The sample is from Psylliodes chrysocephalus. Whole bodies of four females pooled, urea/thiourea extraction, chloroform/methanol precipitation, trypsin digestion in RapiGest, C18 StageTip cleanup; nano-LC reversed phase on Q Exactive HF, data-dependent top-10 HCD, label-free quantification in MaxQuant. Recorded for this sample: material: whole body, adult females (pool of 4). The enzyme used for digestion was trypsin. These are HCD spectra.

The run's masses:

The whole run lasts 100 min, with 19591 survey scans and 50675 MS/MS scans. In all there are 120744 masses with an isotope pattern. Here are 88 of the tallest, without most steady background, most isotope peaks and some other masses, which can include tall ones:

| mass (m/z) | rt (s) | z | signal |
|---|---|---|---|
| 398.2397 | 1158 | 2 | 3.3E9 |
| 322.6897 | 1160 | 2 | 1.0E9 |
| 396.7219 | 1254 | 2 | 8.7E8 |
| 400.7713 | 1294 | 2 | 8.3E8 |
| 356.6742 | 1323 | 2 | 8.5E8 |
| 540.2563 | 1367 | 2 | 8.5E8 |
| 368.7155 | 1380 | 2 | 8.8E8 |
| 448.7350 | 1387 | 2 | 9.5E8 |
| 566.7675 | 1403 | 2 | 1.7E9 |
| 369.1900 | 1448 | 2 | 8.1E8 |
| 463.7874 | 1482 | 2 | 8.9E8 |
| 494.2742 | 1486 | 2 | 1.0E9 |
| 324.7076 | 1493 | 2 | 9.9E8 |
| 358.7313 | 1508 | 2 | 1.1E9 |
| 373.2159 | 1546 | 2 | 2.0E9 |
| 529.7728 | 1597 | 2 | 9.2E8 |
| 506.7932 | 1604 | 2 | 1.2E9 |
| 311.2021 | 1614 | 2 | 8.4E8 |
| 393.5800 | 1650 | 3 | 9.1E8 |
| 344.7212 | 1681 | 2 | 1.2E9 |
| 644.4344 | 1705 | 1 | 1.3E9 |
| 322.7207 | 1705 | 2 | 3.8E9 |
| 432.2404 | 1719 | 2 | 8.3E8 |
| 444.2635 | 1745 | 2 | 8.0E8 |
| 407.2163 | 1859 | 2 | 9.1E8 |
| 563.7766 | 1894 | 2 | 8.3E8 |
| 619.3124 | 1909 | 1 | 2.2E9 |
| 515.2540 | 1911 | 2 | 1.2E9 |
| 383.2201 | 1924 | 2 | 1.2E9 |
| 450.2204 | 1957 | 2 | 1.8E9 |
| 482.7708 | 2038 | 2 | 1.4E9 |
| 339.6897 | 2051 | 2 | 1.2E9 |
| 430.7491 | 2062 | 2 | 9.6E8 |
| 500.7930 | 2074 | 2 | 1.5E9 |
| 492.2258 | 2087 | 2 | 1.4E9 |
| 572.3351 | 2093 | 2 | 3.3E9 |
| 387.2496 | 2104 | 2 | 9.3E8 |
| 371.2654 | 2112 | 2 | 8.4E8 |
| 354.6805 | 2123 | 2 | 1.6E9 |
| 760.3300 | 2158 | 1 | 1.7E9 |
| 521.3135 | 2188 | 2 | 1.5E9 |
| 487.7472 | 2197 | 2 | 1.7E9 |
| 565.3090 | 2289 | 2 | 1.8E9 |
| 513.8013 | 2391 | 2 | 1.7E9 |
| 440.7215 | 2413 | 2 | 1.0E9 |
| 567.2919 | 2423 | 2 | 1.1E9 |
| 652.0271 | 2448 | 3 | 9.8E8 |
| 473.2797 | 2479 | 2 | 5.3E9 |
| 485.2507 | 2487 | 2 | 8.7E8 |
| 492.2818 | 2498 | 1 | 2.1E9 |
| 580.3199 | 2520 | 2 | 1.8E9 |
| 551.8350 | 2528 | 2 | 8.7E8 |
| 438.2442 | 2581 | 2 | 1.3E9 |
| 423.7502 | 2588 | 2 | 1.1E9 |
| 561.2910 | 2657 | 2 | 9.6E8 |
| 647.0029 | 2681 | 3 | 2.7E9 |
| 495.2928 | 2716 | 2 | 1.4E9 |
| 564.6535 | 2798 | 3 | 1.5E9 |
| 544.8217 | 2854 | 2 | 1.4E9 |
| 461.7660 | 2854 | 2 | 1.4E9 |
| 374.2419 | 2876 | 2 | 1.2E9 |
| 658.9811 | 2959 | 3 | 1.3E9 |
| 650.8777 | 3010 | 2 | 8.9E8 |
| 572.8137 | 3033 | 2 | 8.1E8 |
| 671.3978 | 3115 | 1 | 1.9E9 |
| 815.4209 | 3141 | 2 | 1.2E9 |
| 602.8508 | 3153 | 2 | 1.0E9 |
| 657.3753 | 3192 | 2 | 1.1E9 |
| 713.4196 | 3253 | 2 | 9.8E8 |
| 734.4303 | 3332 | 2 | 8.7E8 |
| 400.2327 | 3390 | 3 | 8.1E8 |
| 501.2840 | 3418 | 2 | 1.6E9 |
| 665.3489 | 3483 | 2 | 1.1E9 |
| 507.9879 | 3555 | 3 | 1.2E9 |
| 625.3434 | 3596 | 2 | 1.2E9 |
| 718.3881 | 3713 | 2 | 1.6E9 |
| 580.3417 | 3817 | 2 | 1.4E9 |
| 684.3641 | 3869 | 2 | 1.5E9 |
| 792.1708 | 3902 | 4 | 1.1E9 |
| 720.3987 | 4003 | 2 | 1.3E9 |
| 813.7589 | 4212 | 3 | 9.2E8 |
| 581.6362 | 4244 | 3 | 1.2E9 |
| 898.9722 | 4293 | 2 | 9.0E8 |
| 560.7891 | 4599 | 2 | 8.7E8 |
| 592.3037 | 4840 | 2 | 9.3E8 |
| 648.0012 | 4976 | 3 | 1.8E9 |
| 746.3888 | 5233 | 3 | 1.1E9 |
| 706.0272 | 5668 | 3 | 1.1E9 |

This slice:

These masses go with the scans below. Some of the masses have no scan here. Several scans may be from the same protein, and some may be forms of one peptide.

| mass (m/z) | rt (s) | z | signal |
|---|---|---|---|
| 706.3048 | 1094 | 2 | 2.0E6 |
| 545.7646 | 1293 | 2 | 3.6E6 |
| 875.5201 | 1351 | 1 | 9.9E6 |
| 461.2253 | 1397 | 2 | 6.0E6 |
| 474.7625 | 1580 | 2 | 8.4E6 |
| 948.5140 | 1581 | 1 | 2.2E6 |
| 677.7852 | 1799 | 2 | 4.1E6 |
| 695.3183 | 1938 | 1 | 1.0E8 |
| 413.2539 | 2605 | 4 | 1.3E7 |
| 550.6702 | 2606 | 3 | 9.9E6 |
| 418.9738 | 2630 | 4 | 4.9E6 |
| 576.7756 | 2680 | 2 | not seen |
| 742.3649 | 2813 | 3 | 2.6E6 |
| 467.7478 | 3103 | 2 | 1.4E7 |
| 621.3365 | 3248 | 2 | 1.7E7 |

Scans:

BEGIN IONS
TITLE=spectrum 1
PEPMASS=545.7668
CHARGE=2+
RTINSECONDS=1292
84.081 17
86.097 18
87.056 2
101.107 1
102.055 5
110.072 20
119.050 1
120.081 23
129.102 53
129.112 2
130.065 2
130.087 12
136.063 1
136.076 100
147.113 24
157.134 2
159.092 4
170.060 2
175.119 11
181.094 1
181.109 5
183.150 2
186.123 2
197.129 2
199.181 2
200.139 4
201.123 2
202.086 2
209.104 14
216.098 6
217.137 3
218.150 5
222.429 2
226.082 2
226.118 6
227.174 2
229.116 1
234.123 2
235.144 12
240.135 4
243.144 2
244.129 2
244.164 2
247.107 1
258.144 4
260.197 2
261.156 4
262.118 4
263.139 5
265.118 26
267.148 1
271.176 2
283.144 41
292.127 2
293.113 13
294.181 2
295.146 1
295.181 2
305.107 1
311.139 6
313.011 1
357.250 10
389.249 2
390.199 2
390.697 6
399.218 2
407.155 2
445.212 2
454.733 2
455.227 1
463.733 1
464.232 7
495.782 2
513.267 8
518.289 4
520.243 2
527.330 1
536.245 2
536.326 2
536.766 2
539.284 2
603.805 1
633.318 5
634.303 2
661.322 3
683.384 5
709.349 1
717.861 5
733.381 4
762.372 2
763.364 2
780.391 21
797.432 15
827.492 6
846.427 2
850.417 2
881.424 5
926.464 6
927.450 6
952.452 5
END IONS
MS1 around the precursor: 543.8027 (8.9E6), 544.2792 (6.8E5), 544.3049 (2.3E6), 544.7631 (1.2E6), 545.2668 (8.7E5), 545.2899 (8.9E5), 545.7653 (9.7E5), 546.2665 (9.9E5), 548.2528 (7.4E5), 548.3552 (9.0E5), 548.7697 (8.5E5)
First choice: YFFDKENK [0.99]
From: Papilin (PSYICH_LOCUS11658, A0A9P0D704)
Assignments:
mz,ion
147.113,y1
261.156,y2
390.199,y3
518.289,y4
633.318,y5
780.391,y6
390.697,y6²⁺
927.450,y7
464.232,y7²⁺
311.139,b2
129.102,y1-H2O
130.087,y1-NH3
243.144,y2-H2O
244.129,y2-NH3
762.372,y6-H2O
763.364,y6-NH3
455.227,y7-H2O²⁺
283.144,a2
536.766,p-H2O²⁺
240.135,int(KE-H2O)
258.144,int(KE)
267.148,int(FF-CO)
295.146,int(FF)
520.243,int(FDKE)
84.081,immonium K-NH3
87.056,immonium N
101.107,immonium K
102.055,immonium E
120.081,immonium F
136.076,immonium Y
Likely co-fragmented peptide: YENFFNKK, charge 2, m/z 545.27; its peaks: b2 293.113, y3 389.249, b3 407.155, y5 683.384, y6 797.432

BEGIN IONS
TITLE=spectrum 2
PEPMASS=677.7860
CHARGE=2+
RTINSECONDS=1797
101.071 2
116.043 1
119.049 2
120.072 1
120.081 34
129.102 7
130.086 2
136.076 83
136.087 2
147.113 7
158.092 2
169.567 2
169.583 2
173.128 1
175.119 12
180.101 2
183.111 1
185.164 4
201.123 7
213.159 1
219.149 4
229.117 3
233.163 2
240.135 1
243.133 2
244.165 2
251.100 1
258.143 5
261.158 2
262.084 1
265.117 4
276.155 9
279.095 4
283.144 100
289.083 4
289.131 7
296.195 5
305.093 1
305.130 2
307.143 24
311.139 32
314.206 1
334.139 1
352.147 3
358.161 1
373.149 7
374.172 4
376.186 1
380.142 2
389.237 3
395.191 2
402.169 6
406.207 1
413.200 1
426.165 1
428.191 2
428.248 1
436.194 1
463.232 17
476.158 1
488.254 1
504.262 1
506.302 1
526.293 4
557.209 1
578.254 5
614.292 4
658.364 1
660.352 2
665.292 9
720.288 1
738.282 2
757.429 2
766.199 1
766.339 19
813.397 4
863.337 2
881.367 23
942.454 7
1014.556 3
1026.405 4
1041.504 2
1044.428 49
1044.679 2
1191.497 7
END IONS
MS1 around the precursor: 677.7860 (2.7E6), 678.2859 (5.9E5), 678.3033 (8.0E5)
First choice: YFYDTSDGVC[Carbamidomethyl]K [0.99]
From: Papilin (PSYICH_LOCUS11658, A0A9P0D704)
Assignments:
mz,ion
147.113,y1
307.143,y2
406.207,y3
463.232,y4
578.254,y5
665.292,y6
766.339,y7
881.367,y8
1044.428,y9
1191.497,y10
311.139,b2
129.102,y1-H2O
130.086,y1-NH3
289.131,y2-H2O
283.144,a2
251.100,int(YD-CO)
279.095,int(YD)
380.142,int(YDT)
426.165,int(FYD)
120.081,immonium F
136.076,immonium Y

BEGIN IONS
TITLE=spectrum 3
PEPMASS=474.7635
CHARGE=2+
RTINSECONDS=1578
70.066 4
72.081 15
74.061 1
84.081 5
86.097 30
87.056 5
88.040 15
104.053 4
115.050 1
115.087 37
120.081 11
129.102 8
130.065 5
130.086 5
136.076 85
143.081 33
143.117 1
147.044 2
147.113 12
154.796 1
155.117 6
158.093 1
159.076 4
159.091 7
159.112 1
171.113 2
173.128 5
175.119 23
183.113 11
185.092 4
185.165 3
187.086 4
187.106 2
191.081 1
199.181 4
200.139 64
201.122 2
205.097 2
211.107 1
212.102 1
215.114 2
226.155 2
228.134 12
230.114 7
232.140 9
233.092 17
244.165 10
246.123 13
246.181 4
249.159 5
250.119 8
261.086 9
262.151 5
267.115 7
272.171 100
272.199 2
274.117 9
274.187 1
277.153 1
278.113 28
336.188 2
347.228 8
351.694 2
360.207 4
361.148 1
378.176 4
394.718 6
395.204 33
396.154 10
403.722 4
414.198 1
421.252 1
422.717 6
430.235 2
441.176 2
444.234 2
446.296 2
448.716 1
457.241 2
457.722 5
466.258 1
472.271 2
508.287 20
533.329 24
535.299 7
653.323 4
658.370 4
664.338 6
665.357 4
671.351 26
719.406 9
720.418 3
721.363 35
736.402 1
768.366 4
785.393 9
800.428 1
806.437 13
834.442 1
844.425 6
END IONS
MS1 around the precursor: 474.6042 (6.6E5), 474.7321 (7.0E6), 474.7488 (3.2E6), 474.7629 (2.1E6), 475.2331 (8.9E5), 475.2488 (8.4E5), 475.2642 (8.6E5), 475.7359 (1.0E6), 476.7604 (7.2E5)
First choice: AASWSVTVK [0.99]
From: Papilin (PSYICH_LOCUS11658, A0A9P0D704)
Assignments:
mz,ion
147.113,y1
246.181,y2
347.228,y3
446.296,y4
533.329,y5
719.406,y6
360.207,y6²⁺
806.437,y7
403.722,y7²⁺
143.081,b2
230.114,b3
129.102,y1-H2O
130.086,y1-NH3
351.694,y6-NH3²⁺
394.718,y7-H2O²⁺
430.235,y8-H2O²⁺
212.102,b3-H2O
115.087,a2
361.148,int(SWS)
72.081,immonium V
74.061,immonium T
84.081,immonium K-NH3
159.091,immonium W
Likely co-fragmented peptide: NLGENFVR, charge 2, m/z 474.75; its peaks: y1 175.119, b2 228.134, y2 274.187, b4 414.198, y3 421.252, y4 535.299, y5 664.338, y6 721.363, y7 834.442

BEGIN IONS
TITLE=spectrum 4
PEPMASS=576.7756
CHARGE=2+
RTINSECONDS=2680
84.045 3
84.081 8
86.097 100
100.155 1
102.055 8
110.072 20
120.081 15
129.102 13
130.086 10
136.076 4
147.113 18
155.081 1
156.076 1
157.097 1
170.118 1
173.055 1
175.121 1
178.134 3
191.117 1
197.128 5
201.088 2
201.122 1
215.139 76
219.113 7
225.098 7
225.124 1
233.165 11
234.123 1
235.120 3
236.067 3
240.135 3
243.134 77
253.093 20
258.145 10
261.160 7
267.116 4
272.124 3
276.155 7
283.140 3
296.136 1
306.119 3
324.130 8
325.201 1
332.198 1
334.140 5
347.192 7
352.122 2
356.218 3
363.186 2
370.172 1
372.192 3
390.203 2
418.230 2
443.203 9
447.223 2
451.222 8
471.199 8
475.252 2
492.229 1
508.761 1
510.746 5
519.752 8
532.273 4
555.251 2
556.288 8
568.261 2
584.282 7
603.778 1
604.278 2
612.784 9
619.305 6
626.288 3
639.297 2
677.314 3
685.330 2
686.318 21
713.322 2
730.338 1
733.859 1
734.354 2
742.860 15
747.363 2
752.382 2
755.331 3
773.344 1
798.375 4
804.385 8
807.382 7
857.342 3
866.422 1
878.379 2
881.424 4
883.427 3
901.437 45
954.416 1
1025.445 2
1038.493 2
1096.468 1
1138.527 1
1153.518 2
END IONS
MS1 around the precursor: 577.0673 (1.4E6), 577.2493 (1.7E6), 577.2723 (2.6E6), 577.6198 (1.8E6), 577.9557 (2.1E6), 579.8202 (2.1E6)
First choice: DGVELFETDK [0.99]
From: Papilin (PSYICH_LOCUS11658, A0A9P0D704)
Assignments:
mz,ion
147.113,y1
363.186,y3
492.229,y4
639.297,y5
752.382,y6
881.424,y7
173.055,b2
272.124,b3
129.102,y1-H2O
130.086,y1-NH3
510.746,y9-NH3²⁺
568.261,p-NH3²⁺
372.192,int(ELF-H2O)
390.203,int(ELF)
84.045,immonium E-H2O
84.081,immonium K-NH3
86.097,immonium L/I
102.055,immonium E
120.081,immonium F

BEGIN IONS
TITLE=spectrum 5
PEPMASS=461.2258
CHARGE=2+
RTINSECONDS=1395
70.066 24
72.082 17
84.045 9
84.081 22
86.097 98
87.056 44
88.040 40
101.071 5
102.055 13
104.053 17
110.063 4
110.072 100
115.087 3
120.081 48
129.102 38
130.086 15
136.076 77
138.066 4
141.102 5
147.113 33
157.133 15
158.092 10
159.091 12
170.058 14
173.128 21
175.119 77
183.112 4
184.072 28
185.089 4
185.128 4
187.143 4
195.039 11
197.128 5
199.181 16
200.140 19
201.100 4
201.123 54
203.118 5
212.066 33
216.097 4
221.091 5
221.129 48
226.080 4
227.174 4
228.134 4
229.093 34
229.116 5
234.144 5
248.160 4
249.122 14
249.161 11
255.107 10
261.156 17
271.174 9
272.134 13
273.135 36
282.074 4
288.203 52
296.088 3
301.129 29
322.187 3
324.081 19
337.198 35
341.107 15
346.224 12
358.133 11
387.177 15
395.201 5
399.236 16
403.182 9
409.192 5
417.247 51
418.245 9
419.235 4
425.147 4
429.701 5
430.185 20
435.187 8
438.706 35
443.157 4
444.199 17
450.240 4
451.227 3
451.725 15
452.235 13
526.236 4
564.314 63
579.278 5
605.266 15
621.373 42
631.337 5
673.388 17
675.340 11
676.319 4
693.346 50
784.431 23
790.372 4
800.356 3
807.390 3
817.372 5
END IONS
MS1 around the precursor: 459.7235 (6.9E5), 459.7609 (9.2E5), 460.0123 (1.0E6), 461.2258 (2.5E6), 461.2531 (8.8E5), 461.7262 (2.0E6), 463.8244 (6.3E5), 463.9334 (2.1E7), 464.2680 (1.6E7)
First choice: NNEFEIR [0.99]
From: Papilin (PSYICH_LOCUS11658, A0A9P0D704)
Assignments:
mz,ion
175.119,y1
288.203,y2
417.247,y3
564.314,y4
693.346,y5
807.390,y6
229.093,b2
358.133,b3
158.092,y1-NH3
271.174,y2-NH3
399.236,y3-H2O
675.340,y5-H2O
676.319,y5-NH3
790.372,y6-NH3
395.201,y6-H2O²⁺
212.066,b2-NH3
341.107,b3-NH3
87.056,a1
201.100,a2
84.045,immonium E-H2O
86.097,immonium L/I
102.055,immonium E
120.081,immonium F

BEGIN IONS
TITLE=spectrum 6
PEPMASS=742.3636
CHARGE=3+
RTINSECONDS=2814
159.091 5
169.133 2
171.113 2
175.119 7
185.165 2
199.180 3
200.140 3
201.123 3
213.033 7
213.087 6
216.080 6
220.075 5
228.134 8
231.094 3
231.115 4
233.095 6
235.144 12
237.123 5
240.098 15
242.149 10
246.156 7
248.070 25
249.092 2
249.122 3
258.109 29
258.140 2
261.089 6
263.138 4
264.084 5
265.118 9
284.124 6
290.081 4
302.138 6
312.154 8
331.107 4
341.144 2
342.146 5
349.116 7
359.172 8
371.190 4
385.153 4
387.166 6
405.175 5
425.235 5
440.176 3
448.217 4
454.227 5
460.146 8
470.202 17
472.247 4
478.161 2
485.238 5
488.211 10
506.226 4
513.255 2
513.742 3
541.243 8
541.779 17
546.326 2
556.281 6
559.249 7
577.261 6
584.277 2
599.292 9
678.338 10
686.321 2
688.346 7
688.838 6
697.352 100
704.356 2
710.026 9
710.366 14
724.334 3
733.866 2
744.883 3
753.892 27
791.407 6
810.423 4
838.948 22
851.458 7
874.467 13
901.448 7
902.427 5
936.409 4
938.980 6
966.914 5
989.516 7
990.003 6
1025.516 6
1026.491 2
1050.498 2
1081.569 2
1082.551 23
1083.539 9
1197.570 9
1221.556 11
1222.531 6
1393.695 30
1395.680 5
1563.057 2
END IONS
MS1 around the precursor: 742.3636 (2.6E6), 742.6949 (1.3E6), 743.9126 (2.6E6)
First choice: SC[Carbamidomethyl]TEAGLLPVDGPHIQNFNR [0.99]
From: Papilin (PSYICH_LOCUS11658, A0A9P0D704)
Assignments:
mz,ion
175.119,y1
678.338,y5
791.407,y6
1082.551,y9
541.779,y9²⁺
1197.570,y10
599.292,y10²⁺
1393.695,y12
697.352,y12²⁺
753.892,y13²⁺
838.948,y15²⁺
874.467,y16²⁺
938.980,y17²⁺
989.516,y18²⁺
248.070,b2
349.116,b3
478.161,b4
688.346,y12-H2O²⁺
688.838,y12-NH3²⁺
744.883,y13-H2O²⁺
331.107,b3-H2O
460.146,b4-H2O
220.075,a2
171.113,int(GL)
240.098,int(EAG-H2O)
242.149,int(IQ)
258.109,int(EAG)
312.154,int(PVD)
371.190,int(EAGL)

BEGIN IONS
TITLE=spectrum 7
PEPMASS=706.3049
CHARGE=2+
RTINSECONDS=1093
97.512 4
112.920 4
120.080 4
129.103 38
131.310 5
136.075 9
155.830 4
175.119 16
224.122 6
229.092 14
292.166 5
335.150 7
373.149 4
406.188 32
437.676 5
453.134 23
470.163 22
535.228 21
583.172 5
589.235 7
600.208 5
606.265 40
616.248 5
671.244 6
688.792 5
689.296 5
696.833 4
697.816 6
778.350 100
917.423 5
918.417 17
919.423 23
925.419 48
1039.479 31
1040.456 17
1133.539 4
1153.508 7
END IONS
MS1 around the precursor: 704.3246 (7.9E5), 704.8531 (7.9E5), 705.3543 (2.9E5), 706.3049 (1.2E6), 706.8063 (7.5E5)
First choice: GSNNNFATAEAC[Carbamidomethyl]R [0.99]
From: Papilin (PSYICH_LOCUS11658, A0A9P0D704)
Assignments:
mz,ion
175.119,y1
335.150,y2
406.188,y3
535.228,y4
606.265,y5
778.350,y7
925.419,y8
1153.508,y10
373.149,b4
589.235,y5-NH3
689.296,y6-H2O
470.163,b5-NH3
616.248,b6-H2O
229.092,int(NN)
120.080,immonium F

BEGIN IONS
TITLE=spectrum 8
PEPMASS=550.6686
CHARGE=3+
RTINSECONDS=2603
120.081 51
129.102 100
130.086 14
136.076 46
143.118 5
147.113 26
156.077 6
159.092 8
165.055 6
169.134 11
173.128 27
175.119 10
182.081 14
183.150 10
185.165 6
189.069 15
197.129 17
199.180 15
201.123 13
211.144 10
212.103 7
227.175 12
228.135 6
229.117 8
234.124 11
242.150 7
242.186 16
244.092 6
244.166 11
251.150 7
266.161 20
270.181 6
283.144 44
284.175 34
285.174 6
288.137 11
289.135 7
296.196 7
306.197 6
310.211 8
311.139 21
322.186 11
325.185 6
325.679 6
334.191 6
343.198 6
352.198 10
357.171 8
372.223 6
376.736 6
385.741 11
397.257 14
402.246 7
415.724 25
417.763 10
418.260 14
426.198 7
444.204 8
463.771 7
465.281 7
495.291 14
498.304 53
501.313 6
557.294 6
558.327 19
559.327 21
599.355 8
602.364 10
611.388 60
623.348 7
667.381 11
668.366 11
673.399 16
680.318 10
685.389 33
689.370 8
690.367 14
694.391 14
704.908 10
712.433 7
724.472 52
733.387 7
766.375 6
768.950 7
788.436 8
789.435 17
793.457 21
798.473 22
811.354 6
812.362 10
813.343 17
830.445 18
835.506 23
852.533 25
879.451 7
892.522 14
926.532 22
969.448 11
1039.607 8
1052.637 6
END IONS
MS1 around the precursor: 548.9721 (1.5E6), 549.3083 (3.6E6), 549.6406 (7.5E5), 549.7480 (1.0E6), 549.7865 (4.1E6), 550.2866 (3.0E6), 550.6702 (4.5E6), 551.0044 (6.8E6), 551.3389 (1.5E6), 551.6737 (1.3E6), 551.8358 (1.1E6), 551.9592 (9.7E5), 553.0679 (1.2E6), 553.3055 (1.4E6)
First choice: IKLDQSLQIITLHK [0.99]
From: Papilin (PSYICH_LOCUS11658, A0A9P0D704)
Assignments:
mz,ion
147.113,y1
284.175,y2
397.257,y3
498.304,y4
611.388,y5
306.197,y5²⁺
724.472,y6
852.533,y7
1052.637,y9
704.908,y12²⁺
242.186,b2
685.389,b6
343.198,b6²⁺
798.473,b7
926.532,b8
463.771,b8²⁺
1039.607,b9
129.102,y1-H2O
130.086,y1-NH3
266.161,y2-H2O
835.506,y7-NH3
417.763,y7-H2O²⁺
418.260,y7-NH3²⁺
169.134,b3-H2O²⁺
667.381,b6-H2O
668.366,b6-NH3
334.191,b6-H2O²⁺
352.198,int(TLH)
465.281,int(ITLH)

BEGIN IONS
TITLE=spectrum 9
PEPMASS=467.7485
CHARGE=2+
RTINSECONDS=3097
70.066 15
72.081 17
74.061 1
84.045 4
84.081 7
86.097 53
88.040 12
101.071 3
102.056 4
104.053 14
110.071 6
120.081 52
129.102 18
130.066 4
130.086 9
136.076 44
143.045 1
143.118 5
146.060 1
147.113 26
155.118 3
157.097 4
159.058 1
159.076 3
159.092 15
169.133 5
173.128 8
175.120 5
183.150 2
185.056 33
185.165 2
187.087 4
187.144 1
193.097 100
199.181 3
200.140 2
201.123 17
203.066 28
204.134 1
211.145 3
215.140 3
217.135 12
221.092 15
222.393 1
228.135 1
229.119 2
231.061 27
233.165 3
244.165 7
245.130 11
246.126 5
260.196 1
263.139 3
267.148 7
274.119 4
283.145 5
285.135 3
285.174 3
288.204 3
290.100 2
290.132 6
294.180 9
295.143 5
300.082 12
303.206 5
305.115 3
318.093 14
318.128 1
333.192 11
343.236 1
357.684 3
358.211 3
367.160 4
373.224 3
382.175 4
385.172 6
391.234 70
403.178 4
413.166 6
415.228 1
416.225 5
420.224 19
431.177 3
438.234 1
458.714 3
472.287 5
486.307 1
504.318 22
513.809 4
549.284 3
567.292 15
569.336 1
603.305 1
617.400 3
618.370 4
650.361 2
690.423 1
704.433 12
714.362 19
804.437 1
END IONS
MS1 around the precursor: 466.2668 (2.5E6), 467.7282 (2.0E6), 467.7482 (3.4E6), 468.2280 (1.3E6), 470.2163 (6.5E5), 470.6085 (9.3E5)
First choice: DDSIIPFK [0.99]
From: Papilin (PSYICH_LOCUS11658, A0A9P0D704)
Assignments:
mz,ion
147.113,y1
294.180,y2
391.234,y3
504.318,y4
617.400,y5
704.433,y6
231.061,b2
318.093,b3
431.177,b4
129.102,y1-H2O
130.086,y1-NH3
373.224,y3-H2O
486.307,y4-H2O
300.082,b3-H2O
413.166,b4-H2O
88.040,a1
203.066,a2
290.100,a3
358.211,int(IPF)
70.066,immonium P
84.081,immonium K-NH3
86.097,immonium L/I
120.081,immonium F

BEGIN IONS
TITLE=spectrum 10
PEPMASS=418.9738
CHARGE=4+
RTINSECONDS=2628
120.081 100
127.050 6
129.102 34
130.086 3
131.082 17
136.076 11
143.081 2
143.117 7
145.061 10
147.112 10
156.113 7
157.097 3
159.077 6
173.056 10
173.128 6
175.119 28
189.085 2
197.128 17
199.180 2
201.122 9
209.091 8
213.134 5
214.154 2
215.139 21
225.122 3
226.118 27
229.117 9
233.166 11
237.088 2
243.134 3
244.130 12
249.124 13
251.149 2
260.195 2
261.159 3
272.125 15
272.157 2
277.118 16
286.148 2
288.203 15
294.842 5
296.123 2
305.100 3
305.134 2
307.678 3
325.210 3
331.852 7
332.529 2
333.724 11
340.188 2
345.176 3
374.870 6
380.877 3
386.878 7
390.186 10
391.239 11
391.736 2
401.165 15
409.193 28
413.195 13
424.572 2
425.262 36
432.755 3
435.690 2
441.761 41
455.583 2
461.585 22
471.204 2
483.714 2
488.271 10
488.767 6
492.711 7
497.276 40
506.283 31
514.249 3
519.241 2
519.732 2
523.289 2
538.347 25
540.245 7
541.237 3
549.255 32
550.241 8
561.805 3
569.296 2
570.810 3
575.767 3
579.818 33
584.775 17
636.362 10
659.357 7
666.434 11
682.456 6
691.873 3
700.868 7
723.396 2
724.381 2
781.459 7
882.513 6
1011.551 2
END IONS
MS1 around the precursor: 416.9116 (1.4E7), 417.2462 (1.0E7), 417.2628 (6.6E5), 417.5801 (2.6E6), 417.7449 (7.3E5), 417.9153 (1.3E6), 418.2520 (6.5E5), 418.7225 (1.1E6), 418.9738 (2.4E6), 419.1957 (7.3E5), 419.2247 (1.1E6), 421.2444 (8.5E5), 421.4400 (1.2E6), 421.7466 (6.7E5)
First choice: DGVELFETDKIHIR with an M+1 precursor [0.99]
From: Papilin (PSYICH_LOCUS11658, A0A9P0D704)
Assignments:
mz,ion
175.119,y1
288.203,y2
425.262,y3
213.134,y3²⁺
538.347,y4
666.434,y5
333.724,y5²⁺
781.459,y6
391.239,y6²⁺
261.159,y6³⁺
882.513,y7
441.761,y7²⁺
294.842,y7³⁺
1011.551,y8
506.283,y8²⁺
579.818,y9²⁺
386.878,y9³⁺
636.362,y10²⁺
424.572,y10³⁺
700.868,y11²⁺
173.056,b2
272.125,b3
401.165,b4
514.249,b5
325.210,y5-NH3²⁺
432.755,y7-H2O²⁺
497.276,y8-H2O²⁺
570.810,y9-H2O²⁺
691.873,y11-H2O²⁺
145.061,a2
244.130,a3
129.102,int(GV-CO)
157.097,int(GV)
201.122,int(VE-CO)
215.139,int(EL-CO)
225.122,int(EL-H2O)
229.117,int(VE)
243.134,int(EL)
249.124,int(FE-CO)
251.149,int(IH)
277.118,int(FE)
345.176,int(TDK)
519.241,int(ELFE)
120.081,immonium F

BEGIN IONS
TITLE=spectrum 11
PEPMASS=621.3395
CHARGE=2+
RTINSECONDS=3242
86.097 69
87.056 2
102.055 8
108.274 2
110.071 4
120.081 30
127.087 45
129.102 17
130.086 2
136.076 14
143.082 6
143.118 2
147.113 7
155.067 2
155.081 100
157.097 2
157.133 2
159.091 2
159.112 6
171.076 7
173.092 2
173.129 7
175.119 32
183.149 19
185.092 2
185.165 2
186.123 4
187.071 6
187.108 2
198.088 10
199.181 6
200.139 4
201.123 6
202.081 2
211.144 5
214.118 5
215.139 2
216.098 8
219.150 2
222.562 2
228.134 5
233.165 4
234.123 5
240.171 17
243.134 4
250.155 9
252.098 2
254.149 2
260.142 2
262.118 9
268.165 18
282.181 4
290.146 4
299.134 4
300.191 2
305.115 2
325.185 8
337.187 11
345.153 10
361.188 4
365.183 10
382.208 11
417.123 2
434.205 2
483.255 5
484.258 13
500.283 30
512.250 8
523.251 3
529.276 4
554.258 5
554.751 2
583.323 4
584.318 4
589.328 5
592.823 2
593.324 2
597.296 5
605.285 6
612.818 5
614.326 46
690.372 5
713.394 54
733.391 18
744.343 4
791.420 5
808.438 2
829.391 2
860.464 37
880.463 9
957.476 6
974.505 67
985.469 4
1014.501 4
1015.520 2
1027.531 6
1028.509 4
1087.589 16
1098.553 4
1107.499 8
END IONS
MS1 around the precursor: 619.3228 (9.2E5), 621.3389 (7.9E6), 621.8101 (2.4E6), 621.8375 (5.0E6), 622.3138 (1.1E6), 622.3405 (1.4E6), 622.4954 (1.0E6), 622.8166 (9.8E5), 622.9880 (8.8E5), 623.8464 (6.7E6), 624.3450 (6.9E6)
First choice: GPINFVNPLDR [0.90]
From: Papilin (PSYICH_LOCUS11658, A0A9P0D704)
Assignments:
mz,ion
175.119,y1
290.146,y2
500.283,y4
614.326,y5
713.394,y6
860.464,y7
974.505,y8
1087.589,y9
592.823,y10²⁺
155.081,b2
268.165,b3
382.208,b4
529.276,b5
483.255,y4-NH3
597.296,y5-NH3
957.476,y8-NH3
250.155,b3-H2O
365.183,b4-NH3
512.250,b5-NH3
127.087,a2
240.171,a3
612.818,p-NH3²⁺
183.149,int(PI-CO)
186.123,int(VN-CO)
200.139,int(IN-CO)
211.144,int(PI)
214.118,int(VN)
228.134,int(IN)
234.123,int(NF-CO)
262.118,int(NF)
325.185,int(PIN)
361.188,int(NFV)
86.097,immonium L/I
87.056,immonium N
120.081,immonium F
593.324,y10²⁺+i

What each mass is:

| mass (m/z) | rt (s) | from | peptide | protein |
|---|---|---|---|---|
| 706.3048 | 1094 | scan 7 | GSNNNFATAEAC[Carbamidomethyl]R | Papilin (A0A9P0D704) |
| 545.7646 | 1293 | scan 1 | YFFDKENK | Papilin (A0A9P0D704) |
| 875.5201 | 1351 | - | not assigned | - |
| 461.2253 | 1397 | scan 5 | NNEFEIR | Papilin (A0A9P0D704) |
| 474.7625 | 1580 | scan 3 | AASWSVTVK | Papilin (A0A9P0D704) |
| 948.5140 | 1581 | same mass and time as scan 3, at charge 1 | AASWSVTVK | Papilin (A0A9P0D704) |
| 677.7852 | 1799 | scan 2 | YFYDTSDGVC[Carbamidomethyl]K | Papilin (A0A9P0D704) |
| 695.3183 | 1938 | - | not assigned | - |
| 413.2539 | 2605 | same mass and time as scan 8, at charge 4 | IKLDQSLQIITLHK | Papilin (A0A9P0D704) |
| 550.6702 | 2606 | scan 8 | IKLDQSLQIITLHK | Papilin (A0A9P0D704) |
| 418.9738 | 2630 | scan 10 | DGVELFETDKIHIR with an M+1 precursor | Papilin (A0A9P0D704) |
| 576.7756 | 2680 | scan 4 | DGVELFETDK | Papilin (A0A9P0D704) |
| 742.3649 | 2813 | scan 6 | SC[Carbamidomethyl]TEAGLLPVDGPHIQNFNR | Papilin (A0A9P0D704) |
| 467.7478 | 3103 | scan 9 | DDSIIPFK | Papilin (A0A9P0D704) |
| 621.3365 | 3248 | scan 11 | GPINFVNPLDR | Papilin (A0A9P0D704) |

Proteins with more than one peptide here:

- Scans 1, 2, 3, 4, 5, 6, 7, 8, 9, 10 and 11: 11 peptides of Papilin (PSYICH_LOCUS11658, A0A9P0D704). These scans cover residues 1786-1793, 1805-1817, 1986-1996, 2487-2500, 2573-2587, 2616-2624, 2627-2637, 2747-2760 and 2839-2858 of its 2867 residues.